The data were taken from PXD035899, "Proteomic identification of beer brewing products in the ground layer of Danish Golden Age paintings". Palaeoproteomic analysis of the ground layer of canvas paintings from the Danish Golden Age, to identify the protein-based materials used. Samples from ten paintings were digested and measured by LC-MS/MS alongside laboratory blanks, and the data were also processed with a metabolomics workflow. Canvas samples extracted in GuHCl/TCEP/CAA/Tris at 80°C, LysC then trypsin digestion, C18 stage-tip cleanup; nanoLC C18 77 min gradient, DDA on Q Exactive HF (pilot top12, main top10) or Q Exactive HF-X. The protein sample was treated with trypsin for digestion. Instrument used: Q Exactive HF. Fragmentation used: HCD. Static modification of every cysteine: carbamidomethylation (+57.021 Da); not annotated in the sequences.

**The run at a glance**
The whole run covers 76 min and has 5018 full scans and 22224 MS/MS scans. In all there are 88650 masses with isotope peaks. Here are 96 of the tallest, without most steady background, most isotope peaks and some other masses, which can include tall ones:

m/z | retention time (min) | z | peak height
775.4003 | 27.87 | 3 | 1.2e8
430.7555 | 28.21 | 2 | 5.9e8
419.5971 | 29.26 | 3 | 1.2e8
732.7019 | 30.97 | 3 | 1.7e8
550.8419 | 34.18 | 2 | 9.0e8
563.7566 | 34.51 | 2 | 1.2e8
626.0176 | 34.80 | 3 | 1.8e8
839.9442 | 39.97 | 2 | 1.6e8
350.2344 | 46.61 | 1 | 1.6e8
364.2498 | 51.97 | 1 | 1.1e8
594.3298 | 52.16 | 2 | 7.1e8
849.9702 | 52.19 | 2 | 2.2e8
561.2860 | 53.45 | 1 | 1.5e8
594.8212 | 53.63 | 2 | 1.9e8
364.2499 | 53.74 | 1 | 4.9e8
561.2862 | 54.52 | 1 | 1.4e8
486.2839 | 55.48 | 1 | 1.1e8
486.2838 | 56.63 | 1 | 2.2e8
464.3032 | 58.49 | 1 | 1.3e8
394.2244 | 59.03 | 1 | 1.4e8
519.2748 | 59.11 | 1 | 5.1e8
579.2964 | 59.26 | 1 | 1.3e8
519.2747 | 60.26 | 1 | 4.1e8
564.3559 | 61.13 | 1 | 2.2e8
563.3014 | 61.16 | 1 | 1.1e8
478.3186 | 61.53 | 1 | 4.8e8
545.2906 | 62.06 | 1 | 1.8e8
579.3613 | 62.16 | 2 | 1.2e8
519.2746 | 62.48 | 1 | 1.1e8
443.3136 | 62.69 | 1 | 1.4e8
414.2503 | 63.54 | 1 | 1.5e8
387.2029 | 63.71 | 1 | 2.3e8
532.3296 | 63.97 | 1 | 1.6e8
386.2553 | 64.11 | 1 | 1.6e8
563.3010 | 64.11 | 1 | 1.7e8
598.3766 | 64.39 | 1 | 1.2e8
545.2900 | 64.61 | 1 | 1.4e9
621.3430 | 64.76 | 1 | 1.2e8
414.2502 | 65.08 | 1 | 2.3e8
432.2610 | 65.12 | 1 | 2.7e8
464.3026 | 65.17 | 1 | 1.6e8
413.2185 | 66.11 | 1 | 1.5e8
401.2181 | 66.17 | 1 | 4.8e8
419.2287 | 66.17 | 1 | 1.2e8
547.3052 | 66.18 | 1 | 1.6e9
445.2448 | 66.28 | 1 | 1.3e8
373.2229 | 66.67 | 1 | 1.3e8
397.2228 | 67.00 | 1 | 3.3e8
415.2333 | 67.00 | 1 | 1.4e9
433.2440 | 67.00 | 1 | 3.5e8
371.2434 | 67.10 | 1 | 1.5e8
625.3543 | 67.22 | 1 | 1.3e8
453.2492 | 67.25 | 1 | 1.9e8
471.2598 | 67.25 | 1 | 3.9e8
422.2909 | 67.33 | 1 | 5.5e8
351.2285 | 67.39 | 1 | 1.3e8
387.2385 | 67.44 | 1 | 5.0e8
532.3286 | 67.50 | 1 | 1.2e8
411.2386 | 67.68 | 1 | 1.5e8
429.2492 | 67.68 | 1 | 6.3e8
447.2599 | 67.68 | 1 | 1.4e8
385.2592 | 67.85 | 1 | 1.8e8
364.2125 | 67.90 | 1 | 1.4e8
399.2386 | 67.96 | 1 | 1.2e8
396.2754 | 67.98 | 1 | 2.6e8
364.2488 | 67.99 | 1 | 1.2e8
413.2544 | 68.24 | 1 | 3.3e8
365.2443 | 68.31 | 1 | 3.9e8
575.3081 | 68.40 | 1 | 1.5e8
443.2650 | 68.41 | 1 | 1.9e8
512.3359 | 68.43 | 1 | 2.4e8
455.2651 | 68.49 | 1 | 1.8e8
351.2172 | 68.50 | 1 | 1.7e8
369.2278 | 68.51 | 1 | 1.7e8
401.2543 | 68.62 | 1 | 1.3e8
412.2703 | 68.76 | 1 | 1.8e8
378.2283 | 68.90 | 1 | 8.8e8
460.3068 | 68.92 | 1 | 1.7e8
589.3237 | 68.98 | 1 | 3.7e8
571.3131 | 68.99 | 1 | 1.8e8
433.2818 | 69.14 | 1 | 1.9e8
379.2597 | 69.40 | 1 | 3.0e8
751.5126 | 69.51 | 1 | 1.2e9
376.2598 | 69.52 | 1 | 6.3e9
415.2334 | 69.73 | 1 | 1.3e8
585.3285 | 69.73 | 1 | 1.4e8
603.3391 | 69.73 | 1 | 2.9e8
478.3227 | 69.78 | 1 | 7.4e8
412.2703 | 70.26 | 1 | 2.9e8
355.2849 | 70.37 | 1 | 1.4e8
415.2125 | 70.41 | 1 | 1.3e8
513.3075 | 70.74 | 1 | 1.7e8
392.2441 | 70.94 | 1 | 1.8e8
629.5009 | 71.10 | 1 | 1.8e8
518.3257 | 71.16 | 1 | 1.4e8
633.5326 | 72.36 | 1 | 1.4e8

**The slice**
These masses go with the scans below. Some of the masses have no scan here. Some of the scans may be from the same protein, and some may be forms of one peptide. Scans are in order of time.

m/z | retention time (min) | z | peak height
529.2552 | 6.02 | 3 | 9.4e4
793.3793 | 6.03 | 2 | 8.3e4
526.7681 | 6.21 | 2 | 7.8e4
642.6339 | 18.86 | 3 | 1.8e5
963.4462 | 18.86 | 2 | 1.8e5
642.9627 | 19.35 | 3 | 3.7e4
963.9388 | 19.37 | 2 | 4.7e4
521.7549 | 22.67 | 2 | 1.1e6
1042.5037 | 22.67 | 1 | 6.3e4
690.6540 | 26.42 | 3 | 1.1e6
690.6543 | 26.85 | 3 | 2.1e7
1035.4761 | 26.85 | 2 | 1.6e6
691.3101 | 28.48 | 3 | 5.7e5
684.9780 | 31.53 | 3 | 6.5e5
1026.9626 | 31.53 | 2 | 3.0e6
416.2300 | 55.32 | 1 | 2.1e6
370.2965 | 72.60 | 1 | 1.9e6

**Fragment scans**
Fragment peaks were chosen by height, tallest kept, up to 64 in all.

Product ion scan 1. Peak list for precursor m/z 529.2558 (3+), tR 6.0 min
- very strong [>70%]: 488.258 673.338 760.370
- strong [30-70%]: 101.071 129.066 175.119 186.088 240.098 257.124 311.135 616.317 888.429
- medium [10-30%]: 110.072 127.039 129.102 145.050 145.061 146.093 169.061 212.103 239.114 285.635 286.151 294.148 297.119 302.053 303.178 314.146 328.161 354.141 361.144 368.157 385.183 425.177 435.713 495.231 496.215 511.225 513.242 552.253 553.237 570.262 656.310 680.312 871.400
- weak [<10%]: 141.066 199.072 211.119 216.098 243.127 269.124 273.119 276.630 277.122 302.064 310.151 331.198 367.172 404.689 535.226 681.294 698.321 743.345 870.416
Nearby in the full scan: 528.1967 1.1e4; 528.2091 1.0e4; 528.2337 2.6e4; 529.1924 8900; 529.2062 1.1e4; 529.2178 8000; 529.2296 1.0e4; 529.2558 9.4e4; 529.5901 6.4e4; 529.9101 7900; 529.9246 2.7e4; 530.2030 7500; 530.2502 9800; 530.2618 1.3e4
Identified fragments: 175.119 y1+, 303.178 y2+, 488.258 y4+, 616.317 y5+, 673.338 y6+, 760.370 y7+, 888.429 y8+, 257.124 b2+, 328.161 b3+, 385.183 b4+, 513.242 b5+, 570.262 b6+, 698.321 b7+, 286.151 y2-NH3+, 656.310 y6-NH3+, 743.345 y7-NH3+, 870.416 y8-H2O+, 871.400 y8-NH3+, 435.713 y8-H2O++, 239.114 b2-H2O+, 240.098 b2-NH3+, 310.151 b3-H2O+, 311.135 b3-NH3+, 367.172 b4-H2O+, 368.157 b4-NH3+, 495.231 b5-H2O+, 496.215 b5-NH3+, 552.253 b6-H2O+, 553.237 b6-NH3+, 680.312 b7-H2O+, 681.294 b7-NH3+, 101.071 a1+, 129.066 int AG, 145.061 int SG, 186.088 int GQ, 216.098 int QS, 273.119 int QSG, 314.146 int QGQ
Top hit: QQAGQGQQSGQGQQR
Conf.: confident
From: HMW glutenin subunit (1Bx14, Q6UKZ5, Triticum aestivum)

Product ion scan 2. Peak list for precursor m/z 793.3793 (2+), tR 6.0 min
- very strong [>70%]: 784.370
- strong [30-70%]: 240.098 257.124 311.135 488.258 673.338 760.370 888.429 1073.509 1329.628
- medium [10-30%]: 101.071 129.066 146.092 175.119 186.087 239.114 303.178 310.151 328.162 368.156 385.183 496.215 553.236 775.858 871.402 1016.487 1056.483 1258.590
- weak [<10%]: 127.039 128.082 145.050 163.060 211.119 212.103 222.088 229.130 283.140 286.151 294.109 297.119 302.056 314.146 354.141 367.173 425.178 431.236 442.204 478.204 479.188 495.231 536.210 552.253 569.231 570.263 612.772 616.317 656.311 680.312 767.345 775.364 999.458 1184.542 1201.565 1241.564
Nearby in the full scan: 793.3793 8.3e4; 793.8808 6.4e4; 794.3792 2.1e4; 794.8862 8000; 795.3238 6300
Same neutral mass as scan 1, at another charge and at about the same time. Shared peaks include scan 1's b6+, y1+, y2+, y4+, y5+, y6+, y7+ and y8+.
Identified fragments: 175.119 y1+, 303.178 y2+, 431.236 y3+, 488.258 y4+, 616.317 y5+, 673.338 y6+, 760.370 y7+, 888.429 y8+, 1016.487 y9+, 1073.509 y10+, 1201.565 y11+, 1258.590 y12+, 1329.628 y13+, 257.124 b2+, 328.162 b3+, 385.183 b4+, 570.263 b6+, 286.151 y2-NH3+, 656.311 y6-NH3+, 871.402 y8-NH3+, 999.458 y9-NH3+, 1056.483 y10-NH3+, 1184.542 y11-NH3+, 1241.564 y12-NH3+, 239.114 b2-H2O+, 240.098 b2-NH3+, 310.151 b3-H2O+, 311.135 b3-NH3+, 367.173 b4-H2O+, 368.156 b4-NH3+, 495.231 b5-H2O+, 496.215 b5-NH3+, 552.253 b6-H2O+, 553.236 b6-NH3+, 680.312 b7-H2O+, 101.071 a1+, 229.130 a2+, 784.370 parent-H2O++, 129.066 int AG, 186.087 int GQ, 314.146 int QGQ, 442.204 int QGQQ
Top hit: QQAGQGQQSGQGQQR
Conf.: confident
From: HMW glutenin subunit (1Bx14, Q6UKZ5, Triticum aestivum)

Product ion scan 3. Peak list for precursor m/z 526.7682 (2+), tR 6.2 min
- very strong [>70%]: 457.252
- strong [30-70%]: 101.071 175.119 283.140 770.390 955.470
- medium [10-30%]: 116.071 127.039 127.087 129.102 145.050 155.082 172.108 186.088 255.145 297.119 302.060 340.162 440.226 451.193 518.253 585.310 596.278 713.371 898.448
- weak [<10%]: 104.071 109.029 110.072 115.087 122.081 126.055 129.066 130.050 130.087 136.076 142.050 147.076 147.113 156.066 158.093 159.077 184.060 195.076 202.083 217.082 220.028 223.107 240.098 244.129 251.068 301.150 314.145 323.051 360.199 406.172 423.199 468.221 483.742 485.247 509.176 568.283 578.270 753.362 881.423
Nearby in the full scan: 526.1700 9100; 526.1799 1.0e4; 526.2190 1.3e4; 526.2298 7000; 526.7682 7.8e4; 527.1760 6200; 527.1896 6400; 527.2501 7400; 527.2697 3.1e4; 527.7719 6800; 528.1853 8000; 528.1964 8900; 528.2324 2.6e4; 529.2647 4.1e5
Identified fragments: 175.119 y1+, 360.199 y3+, 457.252 y4+, 585.310 y5+, 713.371 y6+, 770.390 y7+, 898.448 y8+, 955.470 y9+, 155.082 b2+, 283.140 b3+, 340.162 b4+, 468.221 b5+, 596.278 b6+, 158.093 y1-NH3+, 440.226 y4-NH3+, 568.283 y5-NH3+, 753.362 y7-NH3+, 881.423 y8-NH3+, 451.193 b5-NH3+, 578.270 b6-H2O+, 127.087 a2+, 255.145 a3+, 518.253 parent-NH3++, 186.088 int GQ, 314.145 int QGQ, 101.071 immonium Q
Top hit: PGQGQQPGQR
Conf.: confident
From: HMW glutenin subunit (1Bx14, Q6UKZ5, Triticum aestivum)

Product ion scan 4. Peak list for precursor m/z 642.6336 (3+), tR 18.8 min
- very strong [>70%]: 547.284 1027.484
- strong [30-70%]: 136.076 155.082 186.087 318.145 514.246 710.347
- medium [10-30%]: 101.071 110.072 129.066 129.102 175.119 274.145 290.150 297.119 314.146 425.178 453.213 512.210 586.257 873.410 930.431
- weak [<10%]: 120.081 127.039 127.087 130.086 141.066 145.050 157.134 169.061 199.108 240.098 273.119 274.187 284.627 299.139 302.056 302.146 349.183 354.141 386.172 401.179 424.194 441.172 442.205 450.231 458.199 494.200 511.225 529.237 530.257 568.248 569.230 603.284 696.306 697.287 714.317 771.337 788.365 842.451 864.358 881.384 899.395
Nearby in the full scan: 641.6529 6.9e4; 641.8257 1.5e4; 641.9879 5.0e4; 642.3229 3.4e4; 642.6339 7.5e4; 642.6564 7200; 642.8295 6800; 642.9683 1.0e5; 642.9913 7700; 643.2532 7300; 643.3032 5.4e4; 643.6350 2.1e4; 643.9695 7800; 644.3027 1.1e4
Identified fragments: 175.119 y1+, 349.183 y3+, 450.231 y4+, 547.284 y5+, 274.145 y5++, 710.347 y6+, 873.410 y7+, 930.431 y8+, 1027.484 y9+, 514.246 y9++, 186.087 b2+, 314.146 b3+, 442.205 b4+, 529.237 b5+, 586.257 b6+, 714.317 b7+, 771.337 b8+, 899.395 b9+, 530.257 y5-NH3+, 169.061 b2-NH3+, 297.119 b3-NH3+, 424.194 b4-H2O+, 425.178 b4-NH3+, 511.225 b5-H2O+, 512.210 b5-NH3+, 568.248 b6-H2O+, 569.230 b6-NH3+, 696.306 b7-H2O+, 697.287 b7-NH3+, 881.384 b9-H2O+, 101.071 a1+, 127.087 int PG-CO, 155.082 int PG, 199.108 int PT, 273.119 int QSG, 318.145 int PGY, 401.179 int GQQS, 136.076 immonium Y
Top hit: QGQQSGQGQPGYYPTSSR
Conf.: confident
From: HMW glutenin subunit (1Bx14, Q6UKZ5, Triticum aestivum)

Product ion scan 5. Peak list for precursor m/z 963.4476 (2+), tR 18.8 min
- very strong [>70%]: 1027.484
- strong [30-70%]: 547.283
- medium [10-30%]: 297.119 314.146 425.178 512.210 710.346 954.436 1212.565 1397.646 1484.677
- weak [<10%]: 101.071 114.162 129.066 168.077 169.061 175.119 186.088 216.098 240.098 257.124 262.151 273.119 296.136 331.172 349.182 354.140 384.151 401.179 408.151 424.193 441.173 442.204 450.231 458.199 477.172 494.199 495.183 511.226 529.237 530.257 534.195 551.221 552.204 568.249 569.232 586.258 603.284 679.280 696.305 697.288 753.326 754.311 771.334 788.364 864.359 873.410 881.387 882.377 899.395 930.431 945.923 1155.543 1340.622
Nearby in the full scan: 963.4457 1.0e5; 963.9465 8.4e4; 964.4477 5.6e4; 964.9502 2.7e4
Same neutral mass as scan 4, at another charge and at about the same time. The peaks in common include scan 4's y1+, y3+, y4+, y5+, y6+, y7+, y8+ and y9+.
Identified fragments: 175.119 y1+, 262.151 y2+, 349.182 y3+, 450.231 y4+, 547.283 y5+, 710.346 y6+, 873.410 y7+, 930.431 y8+, 1027.484 y9+, 1155.543 y10+, 1212.565 y11+, 1340.622 y12+, 1397.646 y13+, 1484.677 y14+, 186.088 b2+, 314.146 b3+, 442.204 b4+, 529.237 b5+, 586.258 b6+, 771.334 b8+, 899.395 b9+, 331.172 y3-H2O+, 530.257 y5-NH3+, 168.077 b2-H2O+, 169.061 b2-NH3+, 296.136 b3-H2O+, 297.119 b3-NH3+, 424.193 b4-H2O+, 425.178 b4-NH3+, 511.226 b5-H2O+, 512.210 b5-NH3+, 568.249 b6-H2O+, 569.232 b6-NH3+, 696.305 b7-H2O+, 697.288 b7-NH3+, 753.326 b8-H2O+, 754.311 b8-NH3+, 881.387 b9-H2O+, 882.377 b9-NH3+, 101.071 a1+, 954.436 parent-H2O++, 216.098 int QS, 257.124 int QQ, 273.119 int QSG, 401.179 int GQQS
Top hit: QGQQSGQGQPGYYPTSSR
Conf.: confident
From: HMW glutenin subunit (1Bx14, Q6UKZ5, Triticum aestivum)

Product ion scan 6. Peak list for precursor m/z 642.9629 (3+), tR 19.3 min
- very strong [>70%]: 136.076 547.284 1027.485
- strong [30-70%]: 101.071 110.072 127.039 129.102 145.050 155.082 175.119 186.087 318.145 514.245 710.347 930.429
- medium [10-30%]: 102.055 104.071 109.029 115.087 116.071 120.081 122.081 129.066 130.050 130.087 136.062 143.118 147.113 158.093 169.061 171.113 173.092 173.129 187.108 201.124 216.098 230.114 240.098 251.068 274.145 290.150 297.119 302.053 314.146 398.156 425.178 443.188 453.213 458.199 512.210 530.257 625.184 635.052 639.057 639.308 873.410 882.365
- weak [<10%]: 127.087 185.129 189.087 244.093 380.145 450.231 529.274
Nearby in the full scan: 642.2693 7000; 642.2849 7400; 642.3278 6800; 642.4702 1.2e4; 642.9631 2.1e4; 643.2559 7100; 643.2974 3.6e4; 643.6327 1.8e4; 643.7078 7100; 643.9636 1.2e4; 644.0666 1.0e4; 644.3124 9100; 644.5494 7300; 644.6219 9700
Identified fragments: 175.119 y1+, 450.231 y4+, 547.284 y5+, 274.145 y5++, 710.347 y6+, 873.410 y7+, 930.429 y8+, 1027.485 y9+, 514.245 y9++, 186.087 b2+, 314.146 b3+, 443.188 b4+, 529.274 y5-H2O+, 530.257 y5-NH3+, 169.061 b2-NH3+, 297.119 b3-NH3+, 425.178 b4-H2O+, 512.210 b5-H2O+, 882.365 b9-H2O+, 101.071 a1+, 158.093 a2+, 127.087 int PG-CO, 155.082 int PG, 189.087 int TS, 318.145 int PGY, 136.076 immonium Y
Top hit: QGQQ(deam)SGQGQPGYYPTSSR
Conf.: tentative
Alternative assignments: QGQQSGQ(deam)GQPGYYPTSSR [doubtful]; QGQQSGQGQ(deam)PGYYPTSSR [doubtful]; Q(deam)GQQSGQGQPGYYPTSSR [doubtful]
Too few site-determining ions to place the modification firmly.
From: HMW glutenin subunit (1Bx14, Q6UKZ5, Triticum aestivum)

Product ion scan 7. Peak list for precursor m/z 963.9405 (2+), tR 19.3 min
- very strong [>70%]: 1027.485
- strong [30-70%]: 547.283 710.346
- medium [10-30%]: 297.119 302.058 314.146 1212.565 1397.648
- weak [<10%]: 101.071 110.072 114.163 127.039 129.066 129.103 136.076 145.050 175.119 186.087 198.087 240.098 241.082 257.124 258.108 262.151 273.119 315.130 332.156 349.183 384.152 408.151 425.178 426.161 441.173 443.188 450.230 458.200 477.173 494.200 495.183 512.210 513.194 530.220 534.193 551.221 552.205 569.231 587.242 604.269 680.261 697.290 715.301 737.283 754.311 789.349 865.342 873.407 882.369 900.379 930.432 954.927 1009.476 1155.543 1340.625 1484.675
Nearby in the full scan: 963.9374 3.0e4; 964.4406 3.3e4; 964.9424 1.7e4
Relative to scan 5, the neutral mass is about 0.99 Da heavier. Shared peaks include that scan's y7+, y8+, y9+, y10+, y11+, y12+, y13+ and y14+. Shifted by that mass: scan 5's b4+ to 443.188, b5+ to 530.220, b6+ to 587.242, b9+ to 900.379.
Identified fragments: 175.119 y1+, 262.151 y2+, 349.183 y3+, 450.230 y4+, 547.283 y5+, 710.346 y6+, 873.407 y7+, 930.432 y8+, 1027.485 y9+, 1155.543 y10+, 1212.565 y11+, 1340.625 y12+, 1397.648 y13+, 1484.675 y14+, 186.087 b2+, 314.146 b3+, 443.188 b4+, 530.220 b5+, 587.242 b6+, 715.301 b7+, 900.379 b9+, 332.156 y3-NH3+, 1009.476 y9-H2O+, 297.119 b3-NH3+, 425.178 b4-H2O+, 426.161 b4-NH3+, 512.210 b5-H2O+, 513.194 b5-NH3+, 569.231 b6-H2O+, 697.290 b7-H2O+, 754.311 b8-H2O+, 882.369 b9-H2O+, 101.071 a1+, 954.927 parent-H2O++, 258.108 int QQ(deam), 273.119 int SGQ, 315.130 int GQQ(deam), 384.152 int GYY, 136.076 immonium Y
Top hit: QGQQ(deam)SGQGQPGYYPTSSR
Conf.: tentative
Alternative assignments: QGQ(deam)QSGQGQPGYYPTSSR [doubtful]
Too few site-determining ions to place the modification firmly.
From: HMW glutenin subunit (1Bx14, Q6UKZ5, Triticum aestivum)

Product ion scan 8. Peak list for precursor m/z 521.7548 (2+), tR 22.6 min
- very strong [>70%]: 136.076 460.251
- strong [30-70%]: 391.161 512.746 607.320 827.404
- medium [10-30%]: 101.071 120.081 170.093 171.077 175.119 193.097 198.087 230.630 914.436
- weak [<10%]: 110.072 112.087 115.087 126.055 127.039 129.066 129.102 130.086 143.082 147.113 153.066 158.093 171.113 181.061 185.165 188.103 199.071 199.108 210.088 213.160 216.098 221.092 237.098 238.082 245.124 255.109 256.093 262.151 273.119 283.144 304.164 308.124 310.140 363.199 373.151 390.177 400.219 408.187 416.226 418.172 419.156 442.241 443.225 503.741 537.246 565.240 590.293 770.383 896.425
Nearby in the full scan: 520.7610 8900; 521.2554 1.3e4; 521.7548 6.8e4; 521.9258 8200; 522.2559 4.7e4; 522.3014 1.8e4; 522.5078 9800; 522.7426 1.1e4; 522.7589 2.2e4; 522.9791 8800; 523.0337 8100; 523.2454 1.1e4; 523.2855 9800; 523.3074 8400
Identified fragments: 175.119 y1+, 262.151 y2+, 363.199 y3+, 460.251 y4+, 230.630 y4++, 607.320 y5+, 304.164 y5++, 770.383 y6+, 827.404 y7+, 914.436 y8+, 216.098 b2+, 273.119 b3+, 158.093 y1-NH3+, 442.241 y4-H2O+, 443.225 y4-NH3+, 590.293 y5-NH3+, 896.425 y8-H2O+, 198.087 b2-H2O+, 199.071 b2-NH3+, 255.109 b3-H2O+, 256.093 b3-NH3+, 418.172 b4-H2O+, 419.156 b4-NH3+, 565.240 b5-H2O+, 101.071 a1+, 188.103 a2+, 245.124 a3+, 512.746 parent-H2O++, 171.113 int PT-CO, 193.097 int GY-CO, 199.108 int PT, 221.092 int GY, 308.124 int SGY, 112.087 immonium R-NH3, 120.081 immonium F, 136.076 immonium Y
Top hit: QSGYFPTSR
Conf.: confident
From: HMW glutenin subunit (1Bx14, Q6UKZ5, Triticum aestivum)

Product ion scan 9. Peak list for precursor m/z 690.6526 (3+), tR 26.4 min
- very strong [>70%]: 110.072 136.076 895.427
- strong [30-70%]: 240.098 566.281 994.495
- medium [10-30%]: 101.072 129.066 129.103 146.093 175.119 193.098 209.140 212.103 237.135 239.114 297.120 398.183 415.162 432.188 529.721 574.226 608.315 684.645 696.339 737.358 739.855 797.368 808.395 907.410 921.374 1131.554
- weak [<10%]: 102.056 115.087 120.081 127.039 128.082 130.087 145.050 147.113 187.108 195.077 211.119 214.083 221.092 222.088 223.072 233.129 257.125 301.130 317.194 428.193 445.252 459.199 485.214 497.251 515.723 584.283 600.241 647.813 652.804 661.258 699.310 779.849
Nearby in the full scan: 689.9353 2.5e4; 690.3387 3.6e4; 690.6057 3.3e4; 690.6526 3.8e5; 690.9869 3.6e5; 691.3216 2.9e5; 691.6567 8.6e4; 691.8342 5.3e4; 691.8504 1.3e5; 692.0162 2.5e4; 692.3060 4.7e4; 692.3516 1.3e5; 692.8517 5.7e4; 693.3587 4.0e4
Identified fragments: 175.119 y1+, 317.194 y3+, 445.252 y4+, 608.315 y5+, 737.358 y6+, 808.395 y7+, 895.427 y8+, 994.495 y9+, 1131.554 y10+, 566.281 y10++, 647.813 y11++, 696.339 y12++, 739.855 y13++, 797.368 y14++, 907.410 y16++, 257.125 b2+, 239.114 b2-H2O+, 240.098 b2-NH3+, 297.120 b3-NH3+, 459.199 b4-H2O+, 574.226 b5-H2O+, 661.258 b6-H2O+, 921.374 b8-H2O+, 529.721 b9-H2O++, 101.072 a1+, 684.645 parent-H2O+++, 187.108 int VS, 193.098 int GY-CO, 209.140 int HV-CO, 221.092 int GY, 237.135 int HV, 301.130 int YH, 398.183 int PYH, 485.214 int SPYH, 497.251 int PYHV, 584.283 int PYHVS, 102.056 immonium E, 110.072 immonium H, 136.076 immonium Y
Top hit: QQGYDSPYHVSAEYQAAR
Conf.: confident
From: HMW glutenin subunit (1Bx14, Q6UKZ5, Triticum aestivum)

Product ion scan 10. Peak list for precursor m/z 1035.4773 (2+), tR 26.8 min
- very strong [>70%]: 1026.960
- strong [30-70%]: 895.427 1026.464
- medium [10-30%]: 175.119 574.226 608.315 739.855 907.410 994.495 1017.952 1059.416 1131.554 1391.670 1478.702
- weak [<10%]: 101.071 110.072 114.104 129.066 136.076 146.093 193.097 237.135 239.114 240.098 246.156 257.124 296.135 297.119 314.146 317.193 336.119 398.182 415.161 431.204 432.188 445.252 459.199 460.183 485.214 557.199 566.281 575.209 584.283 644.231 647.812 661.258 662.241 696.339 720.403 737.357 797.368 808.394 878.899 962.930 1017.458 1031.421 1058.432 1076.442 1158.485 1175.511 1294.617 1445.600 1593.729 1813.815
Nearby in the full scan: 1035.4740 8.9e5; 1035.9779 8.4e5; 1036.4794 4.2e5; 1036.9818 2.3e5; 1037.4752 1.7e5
Same neutral mass as scan 9, in a different charge state and at about the same time. Shared peaks include scan 9's y9+, y10+, y10++, y11++, y12++, y13++, y14++ and y16++.
Identified fragments: 175.119 y1+, 246.156 y2+, 317.193 y3+, 445.252 y4+, 608.315 y5+, 737.357 y6+, 808.394 y7+, 895.427 y8+, 994.495 y9+, 1131.554 y10+, 566.281 y10++, 1294.617 y11+, 647.812 y11++, 1391.670 y12+, 696.339 y12++, 1478.702 y13+, 739.855 y13++, 1593.729 y14+, 797.368 y14++, 878.899 y15++, 1813.815 y16+, 907.410 y16++, 257.124 b2+, 314.146 b3+, 1076.442 b9+, 1175.511 b10+, 962.930 y17-NH3++, 239.114 b2-H2O+, 240.098 b2-NH3+, 296.135 b3-H2O+, 297.119 b3-NH3+, 459.199 b4-H2O+, 460.183 b4-NH3+, 574.226 b5-H2O+, 575.209 b5-NH3+, 661.258 b6-H2O+, 662.241 b6-NH3+, 1058.432 b9-H2O+, 1059.416 b9-NH3+, 1158.485 b10-NH3+, 1445.600 b13-NH3+, 101.071 a1+, 1026.464 parent-H2O++, 1026.960 parent-NH3++, 237.135 int HV, 336.119 int GYD, 398.182 int PYH, 485.214 int SPYH, 584.283 int PYHVS, 110.072 immonium H, 136.076 immonium Y
Top hit: QQGYDSPYHVSAEYQAAR
Conf.: confident
From: HMW glutenin subunit (1Bx14, Q6UKZ5, Triticum aestivum)

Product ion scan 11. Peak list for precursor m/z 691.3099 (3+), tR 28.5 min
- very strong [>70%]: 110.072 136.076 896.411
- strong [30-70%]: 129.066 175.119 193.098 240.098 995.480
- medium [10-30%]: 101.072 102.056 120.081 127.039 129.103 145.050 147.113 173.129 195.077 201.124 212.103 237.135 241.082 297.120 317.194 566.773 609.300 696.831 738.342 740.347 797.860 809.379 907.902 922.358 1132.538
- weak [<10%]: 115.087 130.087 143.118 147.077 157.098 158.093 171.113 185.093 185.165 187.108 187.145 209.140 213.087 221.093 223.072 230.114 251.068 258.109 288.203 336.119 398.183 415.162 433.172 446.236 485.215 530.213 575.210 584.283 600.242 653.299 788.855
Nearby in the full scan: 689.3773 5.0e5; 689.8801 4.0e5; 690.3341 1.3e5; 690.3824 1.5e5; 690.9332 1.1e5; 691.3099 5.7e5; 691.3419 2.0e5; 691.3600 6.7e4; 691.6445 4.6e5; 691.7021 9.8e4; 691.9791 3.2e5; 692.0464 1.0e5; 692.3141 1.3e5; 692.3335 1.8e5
Identified fragments: 175.119 y1+, 317.194 y3+, 446.236 y4+, 609.300 y5+, 738.342 y6+, 809.379 y7+, 896.411 y8+, 995.480 y9+, 1132.538 y10+, 566.773 y10++, 696.831 y12++, 740.347 y13++, 797.860 y14++, 907.902 y16++, 258.109 b2+, 158.093 y1-NH3+, 788.855 y14-H2O++, 240.098 b2-H2O+, 241.082 b2-NH3+, 297.120 b3-H2O+, 575.210 b5-H2O+, 922.358 b8-H2O+, 530.213 b9-H2O++, 101.072 a1+, 230.114 a2+, 157.098 int SP-CO, 185.093 int SP, 187.108 int VS, 193.098 int GY-CO, 209.140 int HV-CO, 221.093 int GY, 237.135 int HV, 336.119 int GYD, 398.183 int PYH, 485.215 int SPYH, 584.283 int PYHVS, 102.056 immonium E, 110.072 immonium H, 136.076 immonium Y
Top hit: QQ(deam)GYDSPYHVSAEYQ(deam)AAR
Conf.: leaning
Alternative assignments: Q(deam)QGYDSPYHVSAEYQ(deam)AAR [doubtful]
Too few site-determining ions to place the modification firmly.
From: HMW glutenin subunit (1Bx14, Q6UKZ5, Triticum aestivum)

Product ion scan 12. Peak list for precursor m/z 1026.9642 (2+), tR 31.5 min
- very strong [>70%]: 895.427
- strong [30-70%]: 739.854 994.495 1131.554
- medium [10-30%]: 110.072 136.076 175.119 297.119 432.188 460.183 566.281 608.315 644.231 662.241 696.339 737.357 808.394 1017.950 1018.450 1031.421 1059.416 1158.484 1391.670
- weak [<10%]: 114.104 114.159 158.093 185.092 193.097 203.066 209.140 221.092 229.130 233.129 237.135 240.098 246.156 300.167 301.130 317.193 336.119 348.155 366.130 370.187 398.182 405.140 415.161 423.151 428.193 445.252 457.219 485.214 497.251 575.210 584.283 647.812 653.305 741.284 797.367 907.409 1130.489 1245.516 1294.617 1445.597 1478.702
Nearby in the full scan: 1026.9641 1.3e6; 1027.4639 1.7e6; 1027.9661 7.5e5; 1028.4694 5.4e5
Against scan 9, the neutral mass is about 17.02 Da lighter. Recurring here: that scan's y9+, y10+, y10++, y11++, y12++, y13++, y14++ and y16++. Moved by the same mass: that scan's b2+ to 240.098.
Identified fragments: 175.119 y1+, 246.156 y2+, 317.193 y3+, 445.252 y4+, 608.315 y5+, 737.357 y6+, 808.394 y7+, 895.427 y8+, 994.495 y9+, 1131.554 y10+, 566.281 y10++, 1294.617 y11+, 647.812 y11++, 1391.670 y12+, 696.339 y12++, 1478.702 y13+, 739.854 y13++, 797.367 y14++, 907.409 y16++, 240.098 b2+, 297.119 b3+, 460.183 b4+, 575.210 b5+, 662.241 b6+, 1059.416 b9+, 1158.484 b10+, 1245.516 b11+, 1445.597 b13+, 158.093 y1-NH3+, 229.130 y2-NH3+, 300.167 y3-NH3+, 644.231 b6-H2O+, 741.284 b7-H2O+, 432.188 a4+, 1031.421 a9+, 1130.489 a10+, 1017.950 parent-H2O++, 1018.450 parent-NH3++, 185.092 int SP, 193.097 int GY-CO, 203.066 int DS, 209.140 int HV-CO, 221.092 int GY, 237.135 int HV, 301.130 int YH, 336.119 int GYD, 348.155 int SPY, 366.130 int YDS, 398.182 int PYH, 423.151 int GYDS, 485.214 int SPYH, 497.251 int PYHV, 584.283 int PYHVS, 110.072 immonium H, 136.076 immonium Y
Top hit: (pyro)-QQGYDSPYHVSAEYQAAR
Conf.: confident
From: HMW glutenin subunit (1Bx14, Q6UKZ5, Triticum aestivum)

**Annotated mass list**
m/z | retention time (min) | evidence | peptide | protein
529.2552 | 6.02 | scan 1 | QQAGQGQQSGQGQQR | 1Bx14
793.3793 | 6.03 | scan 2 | QQAGQGQQSGQGQQR | 1Bx14
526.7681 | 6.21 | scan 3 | PGQGQQPGQR | 1Bx14
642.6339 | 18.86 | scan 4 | QGQQSGQGQPGYYPTSSR | 1Bx14
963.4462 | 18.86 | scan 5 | QGQQSGQGQPGYYPTSSR | 1Bx14
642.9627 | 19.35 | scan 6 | QGQQ(deam)SGQGQPGYYPTSSR (site uncertain) | 1Bx14
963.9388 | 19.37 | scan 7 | QGQQ(deam)SGQGQPGYYPTSSR (site uncertain) | 1Bx14
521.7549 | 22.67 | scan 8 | QSGYFPTSR | 1Bx14
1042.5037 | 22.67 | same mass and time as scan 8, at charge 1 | QSGYFPTSR | 1Bx14
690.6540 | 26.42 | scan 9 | QQGYDSPYHVSAEYQAAR | 1Bx14
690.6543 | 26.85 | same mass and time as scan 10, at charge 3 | QQGYDSPYHVSAEYQAAR | 1Bx14
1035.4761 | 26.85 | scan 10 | QQGYDSPYHVSAEYQAAR | 1Bx14
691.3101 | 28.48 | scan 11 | QQ(deam)GYDSPYHVSAEYQ(deam)AAR (site uncertain) | 1Bx14
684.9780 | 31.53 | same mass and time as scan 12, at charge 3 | (pyro)-QQGYDSPYHVSAEYQAAR | 1Bx14
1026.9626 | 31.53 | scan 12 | (pyro)-QQGYDSPYHVSAEYQAAR | 1Bx14
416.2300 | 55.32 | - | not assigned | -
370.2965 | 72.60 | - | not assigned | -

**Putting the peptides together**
- Scans 1, 2, 3, 4, 5, 6, 7, 8, 9, 10, 11 and 12: 5 peptides of HMW glutenin subunit (1Bx14, Q6UKZ5, Triticum aestivum). These scans cover residues 137-146, 191-205, 285-302, 440-448 and 749-766 of its 795 residues.